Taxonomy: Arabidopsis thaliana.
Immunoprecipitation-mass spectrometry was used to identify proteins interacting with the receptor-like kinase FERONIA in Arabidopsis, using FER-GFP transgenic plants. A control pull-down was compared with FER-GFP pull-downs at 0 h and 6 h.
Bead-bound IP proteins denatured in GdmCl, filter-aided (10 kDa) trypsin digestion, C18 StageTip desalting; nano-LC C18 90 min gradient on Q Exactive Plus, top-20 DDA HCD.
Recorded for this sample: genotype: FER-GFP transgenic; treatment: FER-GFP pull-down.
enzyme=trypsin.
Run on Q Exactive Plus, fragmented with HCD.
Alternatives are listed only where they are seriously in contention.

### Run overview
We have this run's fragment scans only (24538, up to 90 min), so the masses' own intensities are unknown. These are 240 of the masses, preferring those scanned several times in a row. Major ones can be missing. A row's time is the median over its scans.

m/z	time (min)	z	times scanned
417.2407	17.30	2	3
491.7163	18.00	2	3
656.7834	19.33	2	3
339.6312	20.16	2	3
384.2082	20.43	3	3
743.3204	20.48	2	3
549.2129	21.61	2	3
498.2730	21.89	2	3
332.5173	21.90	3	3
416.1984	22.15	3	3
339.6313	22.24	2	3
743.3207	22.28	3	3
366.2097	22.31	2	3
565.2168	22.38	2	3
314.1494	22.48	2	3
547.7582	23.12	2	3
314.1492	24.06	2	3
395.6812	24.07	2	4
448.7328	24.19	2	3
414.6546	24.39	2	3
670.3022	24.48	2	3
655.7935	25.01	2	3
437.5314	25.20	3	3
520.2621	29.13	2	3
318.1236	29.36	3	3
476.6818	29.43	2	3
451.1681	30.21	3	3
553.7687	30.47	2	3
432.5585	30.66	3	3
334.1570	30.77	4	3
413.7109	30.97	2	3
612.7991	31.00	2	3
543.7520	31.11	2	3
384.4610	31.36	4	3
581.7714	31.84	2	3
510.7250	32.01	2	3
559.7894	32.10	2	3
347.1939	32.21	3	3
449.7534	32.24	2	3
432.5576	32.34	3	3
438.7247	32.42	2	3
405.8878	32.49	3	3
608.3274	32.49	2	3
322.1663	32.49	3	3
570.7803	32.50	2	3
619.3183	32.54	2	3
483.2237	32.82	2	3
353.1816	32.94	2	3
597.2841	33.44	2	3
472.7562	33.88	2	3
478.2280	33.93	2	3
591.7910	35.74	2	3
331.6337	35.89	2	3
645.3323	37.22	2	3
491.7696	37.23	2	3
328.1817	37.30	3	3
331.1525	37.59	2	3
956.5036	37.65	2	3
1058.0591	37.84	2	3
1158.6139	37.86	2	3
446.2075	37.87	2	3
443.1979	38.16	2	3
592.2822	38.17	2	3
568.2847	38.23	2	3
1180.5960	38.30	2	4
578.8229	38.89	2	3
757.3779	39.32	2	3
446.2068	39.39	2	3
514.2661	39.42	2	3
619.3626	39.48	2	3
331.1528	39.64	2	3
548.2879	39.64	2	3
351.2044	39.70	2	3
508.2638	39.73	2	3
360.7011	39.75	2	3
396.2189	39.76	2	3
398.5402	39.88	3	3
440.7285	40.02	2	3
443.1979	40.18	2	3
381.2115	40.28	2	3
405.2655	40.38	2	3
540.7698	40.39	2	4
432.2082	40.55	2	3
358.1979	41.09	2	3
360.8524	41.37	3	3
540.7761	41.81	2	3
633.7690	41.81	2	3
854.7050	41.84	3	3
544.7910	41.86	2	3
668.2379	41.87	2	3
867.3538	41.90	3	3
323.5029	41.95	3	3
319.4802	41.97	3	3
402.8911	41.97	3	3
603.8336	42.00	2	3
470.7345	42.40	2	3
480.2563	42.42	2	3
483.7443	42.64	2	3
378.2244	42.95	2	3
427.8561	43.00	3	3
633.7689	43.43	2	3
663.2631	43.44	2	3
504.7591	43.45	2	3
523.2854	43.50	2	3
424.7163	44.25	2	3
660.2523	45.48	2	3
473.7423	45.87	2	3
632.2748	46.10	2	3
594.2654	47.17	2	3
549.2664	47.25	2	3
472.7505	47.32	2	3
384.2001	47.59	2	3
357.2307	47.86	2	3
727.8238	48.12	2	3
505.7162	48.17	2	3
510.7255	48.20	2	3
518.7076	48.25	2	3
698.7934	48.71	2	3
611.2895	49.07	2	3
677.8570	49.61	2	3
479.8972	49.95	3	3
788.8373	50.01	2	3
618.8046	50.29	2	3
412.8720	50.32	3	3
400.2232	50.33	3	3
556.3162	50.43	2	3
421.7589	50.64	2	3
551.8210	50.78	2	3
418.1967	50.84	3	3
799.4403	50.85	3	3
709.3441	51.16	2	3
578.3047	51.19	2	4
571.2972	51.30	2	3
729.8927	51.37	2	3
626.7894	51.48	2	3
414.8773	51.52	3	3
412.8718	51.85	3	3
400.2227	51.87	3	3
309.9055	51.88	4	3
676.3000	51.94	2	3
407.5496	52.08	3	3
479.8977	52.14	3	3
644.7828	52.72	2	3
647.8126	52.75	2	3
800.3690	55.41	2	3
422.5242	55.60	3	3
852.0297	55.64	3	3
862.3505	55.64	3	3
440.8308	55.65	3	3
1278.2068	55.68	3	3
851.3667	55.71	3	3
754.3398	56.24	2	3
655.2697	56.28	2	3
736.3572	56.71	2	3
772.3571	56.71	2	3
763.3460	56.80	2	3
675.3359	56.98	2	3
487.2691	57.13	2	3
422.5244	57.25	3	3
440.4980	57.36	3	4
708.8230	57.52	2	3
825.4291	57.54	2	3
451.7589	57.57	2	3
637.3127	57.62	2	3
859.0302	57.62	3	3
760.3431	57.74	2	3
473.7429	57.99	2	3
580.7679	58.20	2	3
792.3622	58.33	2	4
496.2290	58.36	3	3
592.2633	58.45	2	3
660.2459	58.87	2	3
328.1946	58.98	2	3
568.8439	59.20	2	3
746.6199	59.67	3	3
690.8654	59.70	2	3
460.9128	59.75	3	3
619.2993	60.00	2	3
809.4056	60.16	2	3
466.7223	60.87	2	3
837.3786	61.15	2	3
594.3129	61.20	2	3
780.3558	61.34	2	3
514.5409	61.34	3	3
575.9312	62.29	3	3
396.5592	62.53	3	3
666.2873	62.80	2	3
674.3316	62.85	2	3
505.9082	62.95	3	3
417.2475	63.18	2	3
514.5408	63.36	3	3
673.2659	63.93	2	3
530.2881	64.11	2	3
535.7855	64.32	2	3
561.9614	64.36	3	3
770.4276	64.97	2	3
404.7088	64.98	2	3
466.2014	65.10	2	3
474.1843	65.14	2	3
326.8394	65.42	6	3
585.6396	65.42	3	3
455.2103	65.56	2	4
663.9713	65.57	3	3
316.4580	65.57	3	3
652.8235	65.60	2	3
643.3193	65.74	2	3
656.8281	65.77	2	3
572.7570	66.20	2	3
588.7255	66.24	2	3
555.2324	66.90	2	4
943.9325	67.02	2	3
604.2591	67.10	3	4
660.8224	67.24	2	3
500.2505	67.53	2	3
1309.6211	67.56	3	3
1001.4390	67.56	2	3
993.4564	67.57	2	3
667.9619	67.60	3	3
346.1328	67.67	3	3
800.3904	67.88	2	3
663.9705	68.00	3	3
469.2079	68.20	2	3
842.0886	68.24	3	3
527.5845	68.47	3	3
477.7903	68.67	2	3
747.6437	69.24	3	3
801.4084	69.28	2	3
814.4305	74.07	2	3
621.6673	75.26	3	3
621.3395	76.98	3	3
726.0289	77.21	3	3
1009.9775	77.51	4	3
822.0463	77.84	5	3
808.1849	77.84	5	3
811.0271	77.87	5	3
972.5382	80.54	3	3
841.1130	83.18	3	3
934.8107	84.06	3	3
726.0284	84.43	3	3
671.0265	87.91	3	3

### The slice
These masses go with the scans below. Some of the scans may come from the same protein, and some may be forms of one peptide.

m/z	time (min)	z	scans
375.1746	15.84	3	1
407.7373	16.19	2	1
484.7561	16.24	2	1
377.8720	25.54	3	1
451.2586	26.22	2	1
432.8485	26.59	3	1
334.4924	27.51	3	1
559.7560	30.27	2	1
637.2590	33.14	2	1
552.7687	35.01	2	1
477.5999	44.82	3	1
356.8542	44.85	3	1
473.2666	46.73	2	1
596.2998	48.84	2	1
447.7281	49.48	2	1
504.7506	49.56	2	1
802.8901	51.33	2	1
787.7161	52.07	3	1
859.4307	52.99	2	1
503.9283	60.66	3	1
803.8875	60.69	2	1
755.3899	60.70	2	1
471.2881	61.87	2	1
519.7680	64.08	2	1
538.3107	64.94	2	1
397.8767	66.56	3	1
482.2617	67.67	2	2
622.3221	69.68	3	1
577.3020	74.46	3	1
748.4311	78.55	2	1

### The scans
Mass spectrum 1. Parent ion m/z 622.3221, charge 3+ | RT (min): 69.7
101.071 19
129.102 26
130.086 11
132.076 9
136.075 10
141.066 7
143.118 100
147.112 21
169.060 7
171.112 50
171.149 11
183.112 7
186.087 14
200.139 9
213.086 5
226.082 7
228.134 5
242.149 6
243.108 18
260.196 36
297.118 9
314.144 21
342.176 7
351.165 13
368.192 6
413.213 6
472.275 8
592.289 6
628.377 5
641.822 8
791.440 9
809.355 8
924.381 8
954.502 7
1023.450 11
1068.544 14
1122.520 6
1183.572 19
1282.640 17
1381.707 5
Best match: AVANQVVDNYYRPDLK (very strong, 99%)
Interpreted peaks: 143.118 a2, 171.112 b2, 260.196 y2, 129.102 y1-H2O, 147.112 y1, 314.144 ANQ internal, 1183.572 y9, 101.071 Imm-Q, 243.108 NQ internal, 1282.640 y10, 186.087 AN internal, 1068.544 y8, 130.086 y1-NH3, 136.075 Imm-Y, 791.440 y6, 200.139 QV-CO internal, 641.822 y10 2+, 472.275 y4, 342.176 NQV internal, 954.502 y7, 413.213 VANQ internal, 242.149 b3, 592.289 y9 2+, 228.134 QV internal, 628.377 y5, 1381.707 y11, 213.086 PD internal

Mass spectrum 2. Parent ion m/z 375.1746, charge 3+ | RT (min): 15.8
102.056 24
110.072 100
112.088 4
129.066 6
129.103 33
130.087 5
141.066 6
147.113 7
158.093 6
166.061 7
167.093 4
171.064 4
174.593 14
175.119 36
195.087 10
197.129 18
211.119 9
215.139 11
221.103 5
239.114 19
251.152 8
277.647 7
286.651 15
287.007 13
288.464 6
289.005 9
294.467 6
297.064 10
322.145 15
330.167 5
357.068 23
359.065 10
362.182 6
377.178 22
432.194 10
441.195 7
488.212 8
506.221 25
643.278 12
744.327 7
Best match: ELHTHESDR (very strong, 98%)
Interpreted peaks: 110.072 Imm-H, 175.119 y1, 506.221 y4, 102.056 a1, 377.178 y3, 239.114 HT internal, 322.145 y5 2+, 643.278 y5, 215.139 a2, 432.194 y7-H2O 2+, 211.119 HT-CO internal, 488.212 y4-H2O, 251.152 LH internal, 441.195 y7 2+, 744.327 y6, 158.093 y1-NH3, 294.467 y7 3+, 362.182 b3-H2O, 221.103 HT-H2O internal, 112.088 Imm-R-NH3

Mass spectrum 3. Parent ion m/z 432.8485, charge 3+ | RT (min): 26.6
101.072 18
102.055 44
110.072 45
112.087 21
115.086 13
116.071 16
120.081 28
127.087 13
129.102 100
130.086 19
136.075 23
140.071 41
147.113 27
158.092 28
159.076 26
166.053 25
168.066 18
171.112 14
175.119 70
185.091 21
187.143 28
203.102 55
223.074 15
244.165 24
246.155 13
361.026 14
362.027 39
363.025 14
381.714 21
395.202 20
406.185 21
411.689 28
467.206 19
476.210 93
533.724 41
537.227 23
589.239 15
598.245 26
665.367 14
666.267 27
Best match: TEDEREMC[+57.0215]AR (very strong, 99%)
Interpreted peaks: 476.210 y7 2+, 175.119 y1, 203.102 a2, 102.055 Imm-E, 533.724 y8 2+, 411.689 y6 2+, 158.092 y1-NH3, 666.267 y5, 598.245 y9 2+, 537.227 y4, 406.185 y3, 112.087 Imm-R-NH3, 467.206 y7-H2O 2+, 589.239 y9-H2O 2+, 246.155 y2

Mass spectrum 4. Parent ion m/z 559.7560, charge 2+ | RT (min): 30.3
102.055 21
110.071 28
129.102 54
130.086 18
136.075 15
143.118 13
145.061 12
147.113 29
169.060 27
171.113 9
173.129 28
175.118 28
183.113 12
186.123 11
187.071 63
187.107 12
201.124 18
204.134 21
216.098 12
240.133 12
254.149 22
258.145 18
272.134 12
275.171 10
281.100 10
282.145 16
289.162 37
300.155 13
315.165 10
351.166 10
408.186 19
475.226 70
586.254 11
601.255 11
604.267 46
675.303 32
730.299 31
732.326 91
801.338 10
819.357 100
Best match: EGLSGAEGENR (very strong, 99%)
Interpreted peaks: 819.357 y8, 732.326 y7, 475.226 y4, 187.071 b2, 604.267 y5, 289.162 y2, 675.303 y6, 175.118 y1, 173.129 LS-CO internal, 169.060 b2-H2O, 102.055 a1, 201.124 LS internal, 258.145 GLS internal, 282.145 b3-H2O, 143.118 GL-CO internal, 300.155 b3, 216.098 SGA internal, 240.133 GLS-H2O internal, 145.061 SG internal, 183.113 LS-H2O internal, 272.134 y2-NH3, 586.254 y5-H2O, 315.165 GLSG internal, 171.113 GL internal

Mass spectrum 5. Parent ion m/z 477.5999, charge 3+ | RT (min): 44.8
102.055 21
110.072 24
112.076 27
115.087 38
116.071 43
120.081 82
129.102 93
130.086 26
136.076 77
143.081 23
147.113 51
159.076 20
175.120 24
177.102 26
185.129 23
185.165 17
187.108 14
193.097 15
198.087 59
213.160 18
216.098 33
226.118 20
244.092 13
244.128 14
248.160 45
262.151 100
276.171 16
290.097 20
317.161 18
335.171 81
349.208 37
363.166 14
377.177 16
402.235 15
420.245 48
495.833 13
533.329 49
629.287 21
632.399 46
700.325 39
Best match: AADKDQAVVLATTK (very strong, 99%)
Interpreted peaks: 129.102 y1-H2O, 147.113 y1, 533.329 y5, 420.245 y4, 632.399 y6, 248.160 y2, 116.071 y2-NH3 2+, 700.325 b7, 115.087 a2, 349.208 y3, 130.086 y1-NH3, 143.081 b2, 629.287 b6, 402.235 y4-H2O

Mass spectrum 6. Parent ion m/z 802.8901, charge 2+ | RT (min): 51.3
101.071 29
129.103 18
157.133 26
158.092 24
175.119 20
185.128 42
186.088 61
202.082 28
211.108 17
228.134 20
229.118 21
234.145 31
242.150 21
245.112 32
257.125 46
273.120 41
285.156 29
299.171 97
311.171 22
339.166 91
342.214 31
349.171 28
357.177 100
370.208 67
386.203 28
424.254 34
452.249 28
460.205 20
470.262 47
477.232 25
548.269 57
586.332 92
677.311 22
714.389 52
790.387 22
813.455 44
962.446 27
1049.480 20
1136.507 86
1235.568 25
Best match: LANAVSSGDLEAQDSK (very strong, 99%)
Interpreted peaks: 299.171 b3, 1136.507 y11, 370.208 b4, 548.269 y5, 257.125 ANA internal, 185.128 b2, 234.145 y2, 342.214 a4, 285.156 NAV internal, 101.071 Imm-Q, 452.249 b5-NH3, 349.171 y3, 962.446 y9, 157.133 a2, 1235.568 y12, 477.232 y4, 790.387 y7, 677.311 y6, 460.205 y4-NH3, 1049.480 y10, 129.103 y1-H2O

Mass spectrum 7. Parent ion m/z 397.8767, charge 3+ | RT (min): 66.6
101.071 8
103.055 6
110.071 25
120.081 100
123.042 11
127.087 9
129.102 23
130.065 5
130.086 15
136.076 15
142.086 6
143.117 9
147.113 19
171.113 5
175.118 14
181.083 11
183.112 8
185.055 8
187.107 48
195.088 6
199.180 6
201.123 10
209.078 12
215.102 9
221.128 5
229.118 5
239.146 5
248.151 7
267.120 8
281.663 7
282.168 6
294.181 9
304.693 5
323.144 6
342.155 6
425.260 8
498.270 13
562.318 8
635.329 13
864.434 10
Best match: IDVTQHGFFK (very strong, 99%)
Interpreted peaks: 120.081 Imm-F, 187.107 DV-CO internal, 110.071 Imm-H, 129.102 y1-H2O, 147.113 y1, 130.086 y1-NH3, 635.329 y5, 498.270 y4, 864.434 y7, 201.123 a2, 215.102 DV internal, 294.181 y2, 101.071 Imm-Q, 323.144 QHG internal, 342.155 HGF internal, 195.088 HG internal, 229.118 b2, 221.128 y3 2+

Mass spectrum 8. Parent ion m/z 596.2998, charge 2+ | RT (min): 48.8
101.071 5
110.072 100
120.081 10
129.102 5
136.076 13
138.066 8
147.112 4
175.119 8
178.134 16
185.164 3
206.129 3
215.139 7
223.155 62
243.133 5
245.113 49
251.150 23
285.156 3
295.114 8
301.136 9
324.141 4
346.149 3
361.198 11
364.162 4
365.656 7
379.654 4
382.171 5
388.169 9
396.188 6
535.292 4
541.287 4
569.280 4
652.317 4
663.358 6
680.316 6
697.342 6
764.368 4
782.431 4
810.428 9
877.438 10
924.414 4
Best match: HIQGVQFHPE (very strong, 99%)
Interpreted peaks: 110.072 Imm-H, 223.155 a2, 245.113 y2, 251.150 b2, 361.198 b3-H2O, 120.081 Imm-F, 810.428 b7, 663.358 b6, 382.171 y3, 101.071 Imm-Q, 782.431 a7, 535.292 b5, 924.414 y8-NH3, 364.162 y3-H2O, 285.156 QGV internal

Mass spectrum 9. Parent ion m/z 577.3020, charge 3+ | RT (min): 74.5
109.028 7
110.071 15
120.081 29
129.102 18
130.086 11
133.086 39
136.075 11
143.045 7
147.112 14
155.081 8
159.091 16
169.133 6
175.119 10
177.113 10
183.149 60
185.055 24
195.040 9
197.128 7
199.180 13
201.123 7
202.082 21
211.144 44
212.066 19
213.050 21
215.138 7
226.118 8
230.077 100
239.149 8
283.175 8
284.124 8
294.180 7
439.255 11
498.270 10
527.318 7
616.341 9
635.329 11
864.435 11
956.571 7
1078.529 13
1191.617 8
Compared with scan 7, the neutral mass is about 538.28 Da heavier. Shared peaks include scan 7's y1, y2, y4, y5 and y7.
Best match: DNVPLIDVTQHGFFK (very strong, 99%)
Interpreted peaks: 230.077 b2, 183.149 PL-CO internal, 211.144 PL internal, 120.081 Imm-F, 202.082 a2, 213.050 b2-NH3, 212.066 b2-H2O, 129.102 y1-H2O, 110.071 Imm-H, 147.112 y1, 1078.529 y9, 130.086 y1-NH3, 635.329 y5, 439.255 PLID internal, 864.435 y7, 498.270 y4, 1191.617 y10, 294.180 y2, 197.128 VP internal, 201.123 VT internal, 169.133 VP-CO internal

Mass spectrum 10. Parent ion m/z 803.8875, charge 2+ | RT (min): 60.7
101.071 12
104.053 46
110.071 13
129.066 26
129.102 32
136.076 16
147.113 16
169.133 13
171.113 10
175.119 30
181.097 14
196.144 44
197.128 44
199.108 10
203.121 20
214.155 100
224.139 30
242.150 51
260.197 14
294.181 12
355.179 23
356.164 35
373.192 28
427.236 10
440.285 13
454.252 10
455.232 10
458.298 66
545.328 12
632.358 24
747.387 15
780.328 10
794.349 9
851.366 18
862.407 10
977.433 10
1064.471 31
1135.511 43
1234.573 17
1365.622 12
Best match: QIMVASDDDSSPTLK (very strong, 99%)
Interpreted peaks: 214.155 a2, 458.298 y4, 242.150 b2, 104.053 Imm-M, 1135.511 y11, 356.164 b3-NH3, 129.102 y1-H2O, 1064.471 y10, 224.139 b2-H2O, 373.192 b3, 632.358 y6, 355.179 b3-H2O, 1234.573 y12, 147.113 y1, 747.387 y7, 260.197 y2, 181.097 PT-H2O internal, 440.285 y4-H2O, 545.328 y5, 1365.622 y13, 101.071 a1, 199.108 PT internal, 454.252 b4-H2O, 171.113 VA internal, 455.232 b4-NH3, 862.407 y8, 977.433 y9

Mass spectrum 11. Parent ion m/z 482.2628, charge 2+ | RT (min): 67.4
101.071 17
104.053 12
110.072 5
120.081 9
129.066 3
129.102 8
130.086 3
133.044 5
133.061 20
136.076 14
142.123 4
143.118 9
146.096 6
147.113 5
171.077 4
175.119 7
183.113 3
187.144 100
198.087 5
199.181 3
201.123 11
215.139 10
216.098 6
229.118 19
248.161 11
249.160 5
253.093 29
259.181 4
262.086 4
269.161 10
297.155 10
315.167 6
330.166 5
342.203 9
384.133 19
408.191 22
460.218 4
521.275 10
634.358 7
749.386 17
Best match: TLDLLC[+57.0215]TK (very strong, 99%)
Interpreted peaks: 187.144 a2, 408.191 y3, 229.118 LD internal, 749.386 y6, 201.123 LD-CO internal, 248.161 y2, 521.275 y4, 215.139 b2, 342.203 LDL internal, 129.102 y1-H2O, 634.358 y5, 133.044 Imm-C(cam), 147.113 y1, 330.166 b3, 262.086 C[+57.0215]T internal, 130.086 y1-NH3

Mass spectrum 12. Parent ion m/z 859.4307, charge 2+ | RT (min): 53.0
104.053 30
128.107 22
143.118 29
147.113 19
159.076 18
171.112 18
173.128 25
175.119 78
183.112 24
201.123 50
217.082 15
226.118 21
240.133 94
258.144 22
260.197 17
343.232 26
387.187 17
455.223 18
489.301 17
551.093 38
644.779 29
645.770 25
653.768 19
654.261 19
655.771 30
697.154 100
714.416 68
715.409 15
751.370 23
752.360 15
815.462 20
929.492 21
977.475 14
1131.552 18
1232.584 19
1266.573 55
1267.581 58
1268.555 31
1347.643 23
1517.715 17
Best match: VTGIDTSDNTPQQTIK (very strong, 99%)
Interpreted peaks: 240.133 b3-H2O, 714.416 y6, 201.123 b2, 343.232 y3-H2O, 173.128 a2, 183.112 b2-H2O, 1347.643 y12, 258.144 b3, 929.492 y8, 815.462 y7, 147.113 y1, 1131.552 y10, 455.223 TPQQ internal, 1517.715 y14, 387.187 TGID internal, 489.301 y4, 260.197 y2

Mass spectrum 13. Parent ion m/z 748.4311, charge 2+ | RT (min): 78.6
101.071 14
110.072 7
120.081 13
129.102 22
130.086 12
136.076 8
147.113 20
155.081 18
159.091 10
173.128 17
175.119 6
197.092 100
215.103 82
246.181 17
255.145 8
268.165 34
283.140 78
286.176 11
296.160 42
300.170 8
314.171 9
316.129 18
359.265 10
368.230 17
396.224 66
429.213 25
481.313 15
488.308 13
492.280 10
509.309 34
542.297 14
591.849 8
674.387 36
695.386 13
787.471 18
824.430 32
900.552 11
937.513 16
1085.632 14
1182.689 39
Best match: [+42.0106]-ATVPGQLIWEIVK (very strong, 99%)
Interpreted peaks: 197.092 b2-H2O, 215.103 b2, 283.140 PGQ internal, 396.224 PGQL internal, 296.160 b3-H2O, 1182.689 y10, 674.387 y5, 509.309 PGQLI internal, 429.213 IWE internal, 129.102 y1-H2O, 147.113 y1, 787.471 y6, 155.081 PG internal, 316.129 WE internal, 246.181 y2, 1085.632 y9, 101.071 Imm-Q, 542.297 LIWE internal, 488.308 y4, 695.386 PGQLIW internal, 130.086 y1-NH3, 900.552 y7, 286.176 a3, 159.091 Imm-W, 359.265 y3, 314.171 b3, 300.170 IW internal, 591.849 y10 2+

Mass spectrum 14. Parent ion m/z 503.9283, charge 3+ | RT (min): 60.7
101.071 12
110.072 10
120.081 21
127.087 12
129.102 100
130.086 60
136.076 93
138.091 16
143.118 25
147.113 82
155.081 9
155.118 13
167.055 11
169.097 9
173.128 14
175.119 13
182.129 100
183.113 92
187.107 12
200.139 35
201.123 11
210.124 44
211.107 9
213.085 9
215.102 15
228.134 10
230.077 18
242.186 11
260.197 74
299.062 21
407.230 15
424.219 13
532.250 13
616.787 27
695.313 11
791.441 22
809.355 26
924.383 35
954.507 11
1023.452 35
Compared with scan 1, the neutral mass is about 355.18 Da lighter. Shared peaks include that scan's y1, y2, y6 and y7.
Best match: QVVDNYYRPDLK (strong, 90%)
Interpreted peaks: 129.102 y1-H2O, 136.076 Imm-Y, 147.113 y1, 260.197 y2, 130.086 y1-NH3, 210.124 b2-H2O, 200.139 a2, 616.787 b10-H2O 2+, 791.441 y6, 230.077 DN internal, 215.102 VD internal, 424.219 b4-H2O, 532.250 YRPD internal, 101.071 a1, 187.107 VD-CO internal, 242.186 y2-H2O, 954.507 y7, 228.134 b2, 211.107 b2-NH3, 213.085 PD internal

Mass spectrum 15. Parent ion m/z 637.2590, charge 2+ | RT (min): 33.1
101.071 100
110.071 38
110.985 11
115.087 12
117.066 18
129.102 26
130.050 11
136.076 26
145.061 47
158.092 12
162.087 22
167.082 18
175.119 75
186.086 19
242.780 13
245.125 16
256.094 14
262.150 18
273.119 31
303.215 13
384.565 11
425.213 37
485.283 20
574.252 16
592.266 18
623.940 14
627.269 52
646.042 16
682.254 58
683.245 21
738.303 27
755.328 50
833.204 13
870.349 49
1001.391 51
Best match: SGQMDQSDYSR (very strong, 99%)
Interpreted peaks: 101.071 Imm-Q, 175.119 y1, 627.269 y5, 1001.391 y8, 755.328 y6, 870.349 y7, 145.061 b2, 425.213 y3, 273.119 b3, 738.303 y6-NH3, 136.076 Imm-Y, 186.086 GQ internal, 262.150 y2, 117.066 a2, 245.125 a3, 256.094 b3-NH3, 158.092 y1-NH3

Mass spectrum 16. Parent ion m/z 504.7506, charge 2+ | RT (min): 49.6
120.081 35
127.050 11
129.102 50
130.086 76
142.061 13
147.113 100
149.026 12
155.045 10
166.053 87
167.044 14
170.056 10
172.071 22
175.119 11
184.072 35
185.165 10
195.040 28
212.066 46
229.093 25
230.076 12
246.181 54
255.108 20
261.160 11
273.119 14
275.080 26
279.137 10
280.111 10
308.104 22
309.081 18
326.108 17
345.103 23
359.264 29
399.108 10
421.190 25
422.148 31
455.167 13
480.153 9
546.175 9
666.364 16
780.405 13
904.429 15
Best match: NNNC[+57.0215]FLVK (very strong, 99%)
Interpreted peaks: 147.113 y1, 130.086 y1-NH3, 246.181 y2, 129.102 y1-H2O, 212.066 b2-NH3, 120.081 Imm-F, 422.148 NC[+57.0215]F internal, 359.264 y3, 275.080 NC[+57.0215] internal, 421.190 C[+57.0215]FL internal, 229.093 b2, 308.104 C[+57.0215]F internal, 326.108 b3-NH3, 666.364 y5, 780.405 y6, 261.160 FL internal, 280.111 C[+57.0215]F-CO internal

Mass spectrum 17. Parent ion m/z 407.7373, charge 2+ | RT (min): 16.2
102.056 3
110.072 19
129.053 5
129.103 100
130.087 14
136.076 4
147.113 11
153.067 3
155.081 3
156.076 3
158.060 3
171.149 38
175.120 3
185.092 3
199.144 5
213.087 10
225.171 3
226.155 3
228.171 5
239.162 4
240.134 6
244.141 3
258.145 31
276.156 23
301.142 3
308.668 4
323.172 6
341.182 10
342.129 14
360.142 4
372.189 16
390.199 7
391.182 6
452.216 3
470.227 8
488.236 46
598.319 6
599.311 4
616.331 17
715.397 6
Best match: VVKPDEK (very strong, 99%)
Interpreted peaks: 129.103 y1-H2O, 488.236 y4, 171.149 a2, 258.145 y2-H2O, 276.156 y2, 616.331 y5, 130.087 y1-NH3, 342.129 PDE internal, 147.113 y1, 213.087 PD internal, 341.182 KPD internal, 470.227 y4-H2O, 391.182 y3, 598.319 y5-H2O, 715.397 y6, 228.171 VK internal, 199.144 b2, 308.668 y5 2+, 102.056 Imm-E, 226.155 KP internal, 185.092 PD-CO internal

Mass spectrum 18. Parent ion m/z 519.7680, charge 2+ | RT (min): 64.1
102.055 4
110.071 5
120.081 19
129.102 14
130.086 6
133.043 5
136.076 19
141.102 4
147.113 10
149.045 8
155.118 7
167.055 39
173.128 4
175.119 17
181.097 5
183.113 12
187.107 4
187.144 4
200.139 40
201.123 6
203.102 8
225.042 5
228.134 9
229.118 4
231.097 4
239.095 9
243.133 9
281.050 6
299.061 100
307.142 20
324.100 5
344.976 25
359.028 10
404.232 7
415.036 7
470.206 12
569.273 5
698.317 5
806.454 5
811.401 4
Best match: NLIEVYC[+57.0215]K (very strong, 99%)
Interpreted peaks: 200.139 a2, 307.142 y2, 136.076 Imm-Y, 129.102 y1-H2O, 470.206 y3, 147.113 y1, 228.134 b2, 130.086 y1-NH3, 698.317 y5, 569.273 y4, 133.043 Imm-C(cam), 102.055 Imm-E, 811.401 y6

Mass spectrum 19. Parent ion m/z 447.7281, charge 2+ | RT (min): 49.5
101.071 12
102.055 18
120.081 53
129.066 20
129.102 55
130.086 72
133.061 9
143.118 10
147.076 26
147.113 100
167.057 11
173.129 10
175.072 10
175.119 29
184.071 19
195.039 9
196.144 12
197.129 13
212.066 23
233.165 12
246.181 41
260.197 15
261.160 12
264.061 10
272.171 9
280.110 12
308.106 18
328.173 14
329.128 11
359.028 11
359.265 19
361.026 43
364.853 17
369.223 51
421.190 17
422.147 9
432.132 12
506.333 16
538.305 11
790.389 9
Against scan 16, this peptide measures about 114.05 Da lighter. The peaks in common include that scan's y1, y2 and y3.
Best match: NNC[+57.0215]FLVK (very strong, 99%)
Interpreted peaks: 147.113 y1, 130.086 y1-NH3, 129.102 y1-H2O, 120.081 Imm-F, 246.181 y2, 212.066 b2-NH3, 359.265 y3, 421.190 C[+57.0215]FL internal, 506.333 y4, 422.147 NC[+57.0215]F internal

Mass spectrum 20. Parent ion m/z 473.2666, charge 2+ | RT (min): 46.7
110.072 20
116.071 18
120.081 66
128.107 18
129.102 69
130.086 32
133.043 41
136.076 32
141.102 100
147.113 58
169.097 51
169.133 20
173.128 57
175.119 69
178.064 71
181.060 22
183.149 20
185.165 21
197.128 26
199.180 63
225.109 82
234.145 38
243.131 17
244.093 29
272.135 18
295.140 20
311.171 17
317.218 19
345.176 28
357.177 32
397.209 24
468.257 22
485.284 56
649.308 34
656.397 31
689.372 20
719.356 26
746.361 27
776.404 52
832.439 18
Best match: ILENIESK (very strong, 98%)
Interpreted peaks: 129.102 y1-H2O, 199.180 a2, 147.113 y1, 234.145 y2, 130.086 y1-NH3, 345.176 y3-H2O, 719.356 y6, 832.439 y7

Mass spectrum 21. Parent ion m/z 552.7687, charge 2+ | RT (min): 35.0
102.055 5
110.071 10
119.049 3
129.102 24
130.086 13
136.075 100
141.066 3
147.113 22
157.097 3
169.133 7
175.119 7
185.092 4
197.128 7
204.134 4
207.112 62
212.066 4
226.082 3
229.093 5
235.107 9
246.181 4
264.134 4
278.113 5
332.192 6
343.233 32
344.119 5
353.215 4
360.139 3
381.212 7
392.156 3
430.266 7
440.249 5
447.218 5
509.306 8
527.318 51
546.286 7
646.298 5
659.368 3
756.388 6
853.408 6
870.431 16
Best match: AYNNDPSPVK (very strong, 99%)
Interpreted peaks: 136.075 Imm-Y, 207.112 a2, 527.318 y5, 343.233 y3, 129.102 y1-H2O, 147.113 y1, 870.431 y8, 130.086 y1-NH3, 235.107 b2, 509.306 y5-H2O, 430.266 y4, 169.133 PV-CO internal, 197.128 PV internal, 381.212 PSPV internal, 756.388 y7, 853.408 y8-NH3, 229.093 NN internal, 278.113 YN internal, 344.119 NND internal, 246.181 y2, 185.092 PS internal, 392.156 YNN internal, 157.097 PS-CO internal

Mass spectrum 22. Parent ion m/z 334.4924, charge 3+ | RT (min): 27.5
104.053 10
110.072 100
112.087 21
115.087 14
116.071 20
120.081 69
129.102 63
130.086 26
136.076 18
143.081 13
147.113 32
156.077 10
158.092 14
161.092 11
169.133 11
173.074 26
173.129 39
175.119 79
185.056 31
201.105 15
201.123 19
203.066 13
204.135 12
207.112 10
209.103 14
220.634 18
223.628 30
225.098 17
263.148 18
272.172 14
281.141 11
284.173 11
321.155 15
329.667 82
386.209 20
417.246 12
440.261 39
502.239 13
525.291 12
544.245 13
Best match: DDLPDRDR (very strong, 99%)
Interpreted peaks: 329.667 y5 2+, 175.119 y1, 223.628 y3 2+, 112.087 Imm-R-NH3, 386.209 y6 2+, 321.155 y5-NH3 2+, 158.092 y1-NH3, 544.245 y4-NH3, 203.066 a2, 281.141 y4 2+

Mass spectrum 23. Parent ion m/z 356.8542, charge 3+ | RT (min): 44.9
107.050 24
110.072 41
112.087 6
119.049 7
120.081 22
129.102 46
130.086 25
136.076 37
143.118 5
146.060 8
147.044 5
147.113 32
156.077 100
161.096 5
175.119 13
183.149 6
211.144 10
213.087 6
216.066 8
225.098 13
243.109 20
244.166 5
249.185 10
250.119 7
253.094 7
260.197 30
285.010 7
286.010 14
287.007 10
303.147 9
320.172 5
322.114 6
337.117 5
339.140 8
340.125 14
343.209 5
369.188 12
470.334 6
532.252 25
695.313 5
Best match: NYYRPDLK (weak, 60%) / another sequence or form (weak, 40%)
Interpreted peaks: 129.102 y1-H2O, 136.076 Imm-Y, 147.113 y1, 260.197 y2, 130.086 y1-NH3, 532.252 YRPD internal, 369.188 RPD internal, 250.119 a2, 112.087 Imm-R-NH3

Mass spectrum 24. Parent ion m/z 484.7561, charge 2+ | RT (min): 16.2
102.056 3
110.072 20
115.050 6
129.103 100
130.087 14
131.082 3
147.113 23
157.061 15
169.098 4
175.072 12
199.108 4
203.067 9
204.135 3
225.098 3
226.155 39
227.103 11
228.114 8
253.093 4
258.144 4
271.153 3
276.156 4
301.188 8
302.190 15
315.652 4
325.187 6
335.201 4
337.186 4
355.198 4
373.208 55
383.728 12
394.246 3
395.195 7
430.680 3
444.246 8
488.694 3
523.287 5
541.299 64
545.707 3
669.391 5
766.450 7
Best match: SDPKPAPEK (very strong, 99%)
Interpreted peaks: 129.103 y1-H2O, 541.299 y5, 373.208 y3, 226.155 PK internal, 147.113 y1, 130.087 y1-NH3, 175.072 a2, 383.728 y7 2+, 227.103 PE internal, 203.067 b2, 444.246 y4, 766.450 y7, 395.195 PAPE internal, 669.391 y6, 523.287 y5-H2O, 355.198 y3-H2O, 258.144 y2-H2O, 199.108 PE-CO internal, 169.098 PA internal, 335.201 y6 2+, 276.156 y2, 394.246 PKPA internal, 271.153 y5 2+, 102.056 Imm-E

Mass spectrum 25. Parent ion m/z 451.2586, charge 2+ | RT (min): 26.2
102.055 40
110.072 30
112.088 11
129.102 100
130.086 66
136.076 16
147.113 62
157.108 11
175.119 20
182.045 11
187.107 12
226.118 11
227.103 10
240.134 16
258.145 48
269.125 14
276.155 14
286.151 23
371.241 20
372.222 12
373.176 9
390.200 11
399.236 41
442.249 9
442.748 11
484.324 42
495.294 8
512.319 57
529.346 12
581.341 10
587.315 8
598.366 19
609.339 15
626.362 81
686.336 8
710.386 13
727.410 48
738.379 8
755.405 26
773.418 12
Best match: RELLNEK (moderate, 75%) / REILNEK (very weak, 20%)
Mass alone cannot separate the I and L versions.
Interpreted peaks, assuming the first: 129.102 y1-H2O, 626.362 b5, 130.086 y1-NH3, 147.113 y1, 512.319 b4, 727.410 a6, 258.145 y2-H2O, 484.324 a4, 399.236 b3, 102.055 Imm-E, 755.405 b6, 286.151 b2, 371.241 a3, 598.366 a5, 609.339 b5-NH3, 276.155 y2, 269.125 b2-NH3, 390.200 y3, 442.748 prec-NH3 2+, 112.088 Imm-R-NH3, 373.176 y3-NH3, 442.249 prec-H2O 2+, 495.294 b4-NH3, 738.379 b6-NH3

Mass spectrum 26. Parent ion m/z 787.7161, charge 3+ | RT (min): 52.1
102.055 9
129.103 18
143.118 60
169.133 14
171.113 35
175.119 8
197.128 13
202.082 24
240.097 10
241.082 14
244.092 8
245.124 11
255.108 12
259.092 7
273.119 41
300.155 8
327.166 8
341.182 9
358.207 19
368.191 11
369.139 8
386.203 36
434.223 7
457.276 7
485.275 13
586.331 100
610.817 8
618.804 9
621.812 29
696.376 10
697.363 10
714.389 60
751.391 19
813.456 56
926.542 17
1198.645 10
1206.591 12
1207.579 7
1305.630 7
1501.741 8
Best match: AVEEQDSTPVVAEDKETVASEK (strong, 90%)
Interpreted peaks: 143.118 a2, 171.113 b2, 751.391 y14 2+, 129.103 y1-H2O, 1206.591 y11, 102.055 Imm-E, 300.155 b3, 434.223 y4

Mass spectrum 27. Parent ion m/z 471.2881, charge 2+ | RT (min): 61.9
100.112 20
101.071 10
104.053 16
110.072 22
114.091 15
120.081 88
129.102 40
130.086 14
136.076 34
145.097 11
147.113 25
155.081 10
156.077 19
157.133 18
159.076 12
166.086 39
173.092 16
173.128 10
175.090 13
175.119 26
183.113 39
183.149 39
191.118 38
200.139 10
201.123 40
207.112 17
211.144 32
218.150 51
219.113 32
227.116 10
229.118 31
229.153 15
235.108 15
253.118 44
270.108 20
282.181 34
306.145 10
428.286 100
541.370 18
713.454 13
Best match: LDTALPIAK (very strong, 99%)
Interpreted peaks: 428.286 y4, 218.150 y2, 201.123 a2, 129.102 y1-H2O, 282.181 ALP internal, 229.118 b2, 147.113 y1, 541.370 y5, 130.086 y1-NH3, 713.454 y7, 200.139 y2-H2O

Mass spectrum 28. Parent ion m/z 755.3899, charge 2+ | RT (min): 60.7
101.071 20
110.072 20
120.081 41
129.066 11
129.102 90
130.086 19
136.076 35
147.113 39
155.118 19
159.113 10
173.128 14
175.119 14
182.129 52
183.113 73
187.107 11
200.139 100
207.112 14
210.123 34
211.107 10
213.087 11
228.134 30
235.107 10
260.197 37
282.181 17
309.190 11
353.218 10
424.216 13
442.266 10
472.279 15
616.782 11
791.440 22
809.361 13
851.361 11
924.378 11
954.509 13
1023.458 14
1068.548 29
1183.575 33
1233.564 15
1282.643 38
The same neutral mass as scan 14, in a different charge state and at about the same time. The peaks in common include scan 14's b2, y1, y2, y6 and y7.
Best match: QVVDNYYRPDLK (very strong, 99%)
Interpreted peaks: 200.139 a2, 129.102 y1-H2O, 147.113 y1, 1282.643 y10, 260.197 y2, 136.076 Imm-Y, 210.123 b2-H2O, 1183.575 y9, 228.134 b2, 1068.548 y8, 791.440 y6, 101.071 a1, 130.086 y1-NH3, 472.279 y4, 1233.564 b10-NH3, 954.509 y7, 424.216 b4-H2O, 309.190 b3-H2O, 616.782 b10-H2O 2+, 213.087 PD internal, 211.107 b2-NH3

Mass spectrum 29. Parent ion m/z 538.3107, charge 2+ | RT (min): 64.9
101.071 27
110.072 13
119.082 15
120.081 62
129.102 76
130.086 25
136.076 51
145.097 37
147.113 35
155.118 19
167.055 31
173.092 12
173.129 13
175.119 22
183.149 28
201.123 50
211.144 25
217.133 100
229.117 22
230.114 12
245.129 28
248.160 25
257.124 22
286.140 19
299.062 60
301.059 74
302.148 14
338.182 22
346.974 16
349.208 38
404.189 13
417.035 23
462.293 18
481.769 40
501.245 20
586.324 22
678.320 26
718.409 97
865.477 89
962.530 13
Best match: IPFGAQITTK (very strong, 99%)
Interpreted peaks: 718.409 y7, 865.477 y8, 129.102 y1-H2O, 120.081 Imm-F, 481.769 y9 2+, 349.208 y3, 147.113 y1, 183.149 a2, 101.071 Imm-Q, 248.160 y2, 130.086 y1-NH3, 211.144 b2, 257.124 GAQ internal, 501.245 PFGAQ internal, 462.293 y4, 302.148 PFG internal, 962.530 y9, 404.189 FGAQ internal

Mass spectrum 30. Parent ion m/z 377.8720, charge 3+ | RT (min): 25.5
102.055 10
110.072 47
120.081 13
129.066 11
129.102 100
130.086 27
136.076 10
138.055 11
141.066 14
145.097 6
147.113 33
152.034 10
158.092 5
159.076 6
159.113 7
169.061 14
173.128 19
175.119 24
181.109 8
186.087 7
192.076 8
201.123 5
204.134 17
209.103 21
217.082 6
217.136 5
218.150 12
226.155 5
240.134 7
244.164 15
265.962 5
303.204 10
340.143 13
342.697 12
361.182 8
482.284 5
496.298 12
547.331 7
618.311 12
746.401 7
Best match: GQSLKGDEVAK (very strong, 99%)
Interpreted peaks: 129.102 y1-H2O, 147.113 y1, 130.086 y1-NH3, 169.061 b2-NH3, 618.311 y6, 218.150 y2, 102.055 Imm-E, 186.087 b2, 159.113 y3 2+, 746.401 y7, 158.092 a2, 201.123 y2-NH3

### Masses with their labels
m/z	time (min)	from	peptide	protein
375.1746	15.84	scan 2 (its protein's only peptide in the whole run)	ELHTHESDR	ATR1 (rests on one peptide)
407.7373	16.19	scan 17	VVKPDEK	At1g68590
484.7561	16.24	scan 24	SDPKPAPEK	TIC110
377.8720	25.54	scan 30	GQSLKGDEVAK	TIC110
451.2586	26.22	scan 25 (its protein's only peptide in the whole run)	RELLNEK (I or L uncertain)	AKHSDH2 (rests on one peptide)
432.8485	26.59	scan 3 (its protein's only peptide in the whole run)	TEDEREMC[+57.0215]AR	CID11 (or a close relative) (rests on one peptide)
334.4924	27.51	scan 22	DDLPDRDR	TIC110
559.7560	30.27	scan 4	EGLSGAEGENR	AHA3
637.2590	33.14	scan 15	SGQMDQSDYSR	OST3B
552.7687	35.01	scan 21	AYNNDPSPVK	ASP2
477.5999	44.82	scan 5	AADKDQAVVLATTK	RPL28A
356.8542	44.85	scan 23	NYYRPDLK (uncertain)	RPL28A (or a close relative), if the peptide is right
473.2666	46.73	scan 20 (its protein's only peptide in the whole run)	ILENIESK	MZB10.8 (rests on one peptide)
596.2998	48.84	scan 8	HIQGVQFHPE	ASB1 (or a close relative)
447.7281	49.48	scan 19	NNC[+57.0215]FLVK	RPL28A (or a close relative)
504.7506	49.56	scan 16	NNNC[+57.0215]FLVK	RPL28A
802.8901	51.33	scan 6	LANAVSSGDLEAQDSK	TIC110
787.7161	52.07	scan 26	AVEEQDSTPVVAEDKETVASEK	PETs
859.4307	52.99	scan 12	VTGIDTSDNTPQQTIK	At1g68590
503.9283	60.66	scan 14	QVVDNYYRPDLK	RPL28A (or a close relative)
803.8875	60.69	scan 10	QIMVASDDDSSPTLK	SEC31B
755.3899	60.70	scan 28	QVVDNYYRPDLK	RPL28A (or a close relative)
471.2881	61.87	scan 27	LDTALPIAK	CAS
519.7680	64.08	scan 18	NLIEVYC[+57.0215]K	AHA3
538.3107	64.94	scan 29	IPFGAQITTK	TIC110
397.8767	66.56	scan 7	IDVTQHGFFK	RPL27AB (or a close relative)
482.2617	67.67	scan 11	TLDLLC[+57.0215]TK	CAS
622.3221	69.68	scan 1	AVANQVVDNYYRPDLK	RPL28A
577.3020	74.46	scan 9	DNVPLIDVTQHGFFK	RPL27AB (or a close relative)
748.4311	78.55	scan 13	[+42.0106]-ATVPGQLIWEIVK	RPL28A (or a close relative)

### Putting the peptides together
- Scans 1, 5, 13, 14, 16, 19 and 28: 6 peptides of Large ribosomal subunit protein eL28z (RPL28A, O82204). These scans cover residues 2-22, 61-74 and 100-115 of its 143 residues. 3 of the peptides could also come from a close relative. Scan 23 may belong here too.
- Scans 4 and 18: 2 peptides of ATPase 3, plasma membrane-type (AHA3, P20431). These scans cover residues 32-42 and 345-352 of its 949 residues.
- Scans 6, 22, 24, 29 and 30: 5 peptides of Protein TIC110, chloroplastic (TIC110, Q8LPR9). These scans cover residues 205-215, 478-493, 710-717, 736-745 and 971-979 of its 1016 residues.
- Scans 7 and 9: 2 peptides of Large ribosomal subunit protein uL15y (RPL27AB, Q9LR33). These scans cover residues 93-107 of its 146 residues. Each could also come from a close relative.
- Scans 11 and 27: 2 peptides of Calcium sensing receptor, chloroplastic (CAS, Q9FN48). These scans cover residues 106-114 and 226-233 of its 387 residues.
- Scans 12 and 17: 2 peptides of Small ribosomal subunit protein cS23z (At1g68590, Q9SX22). These scans cover residues 60-82 of its 166 residues.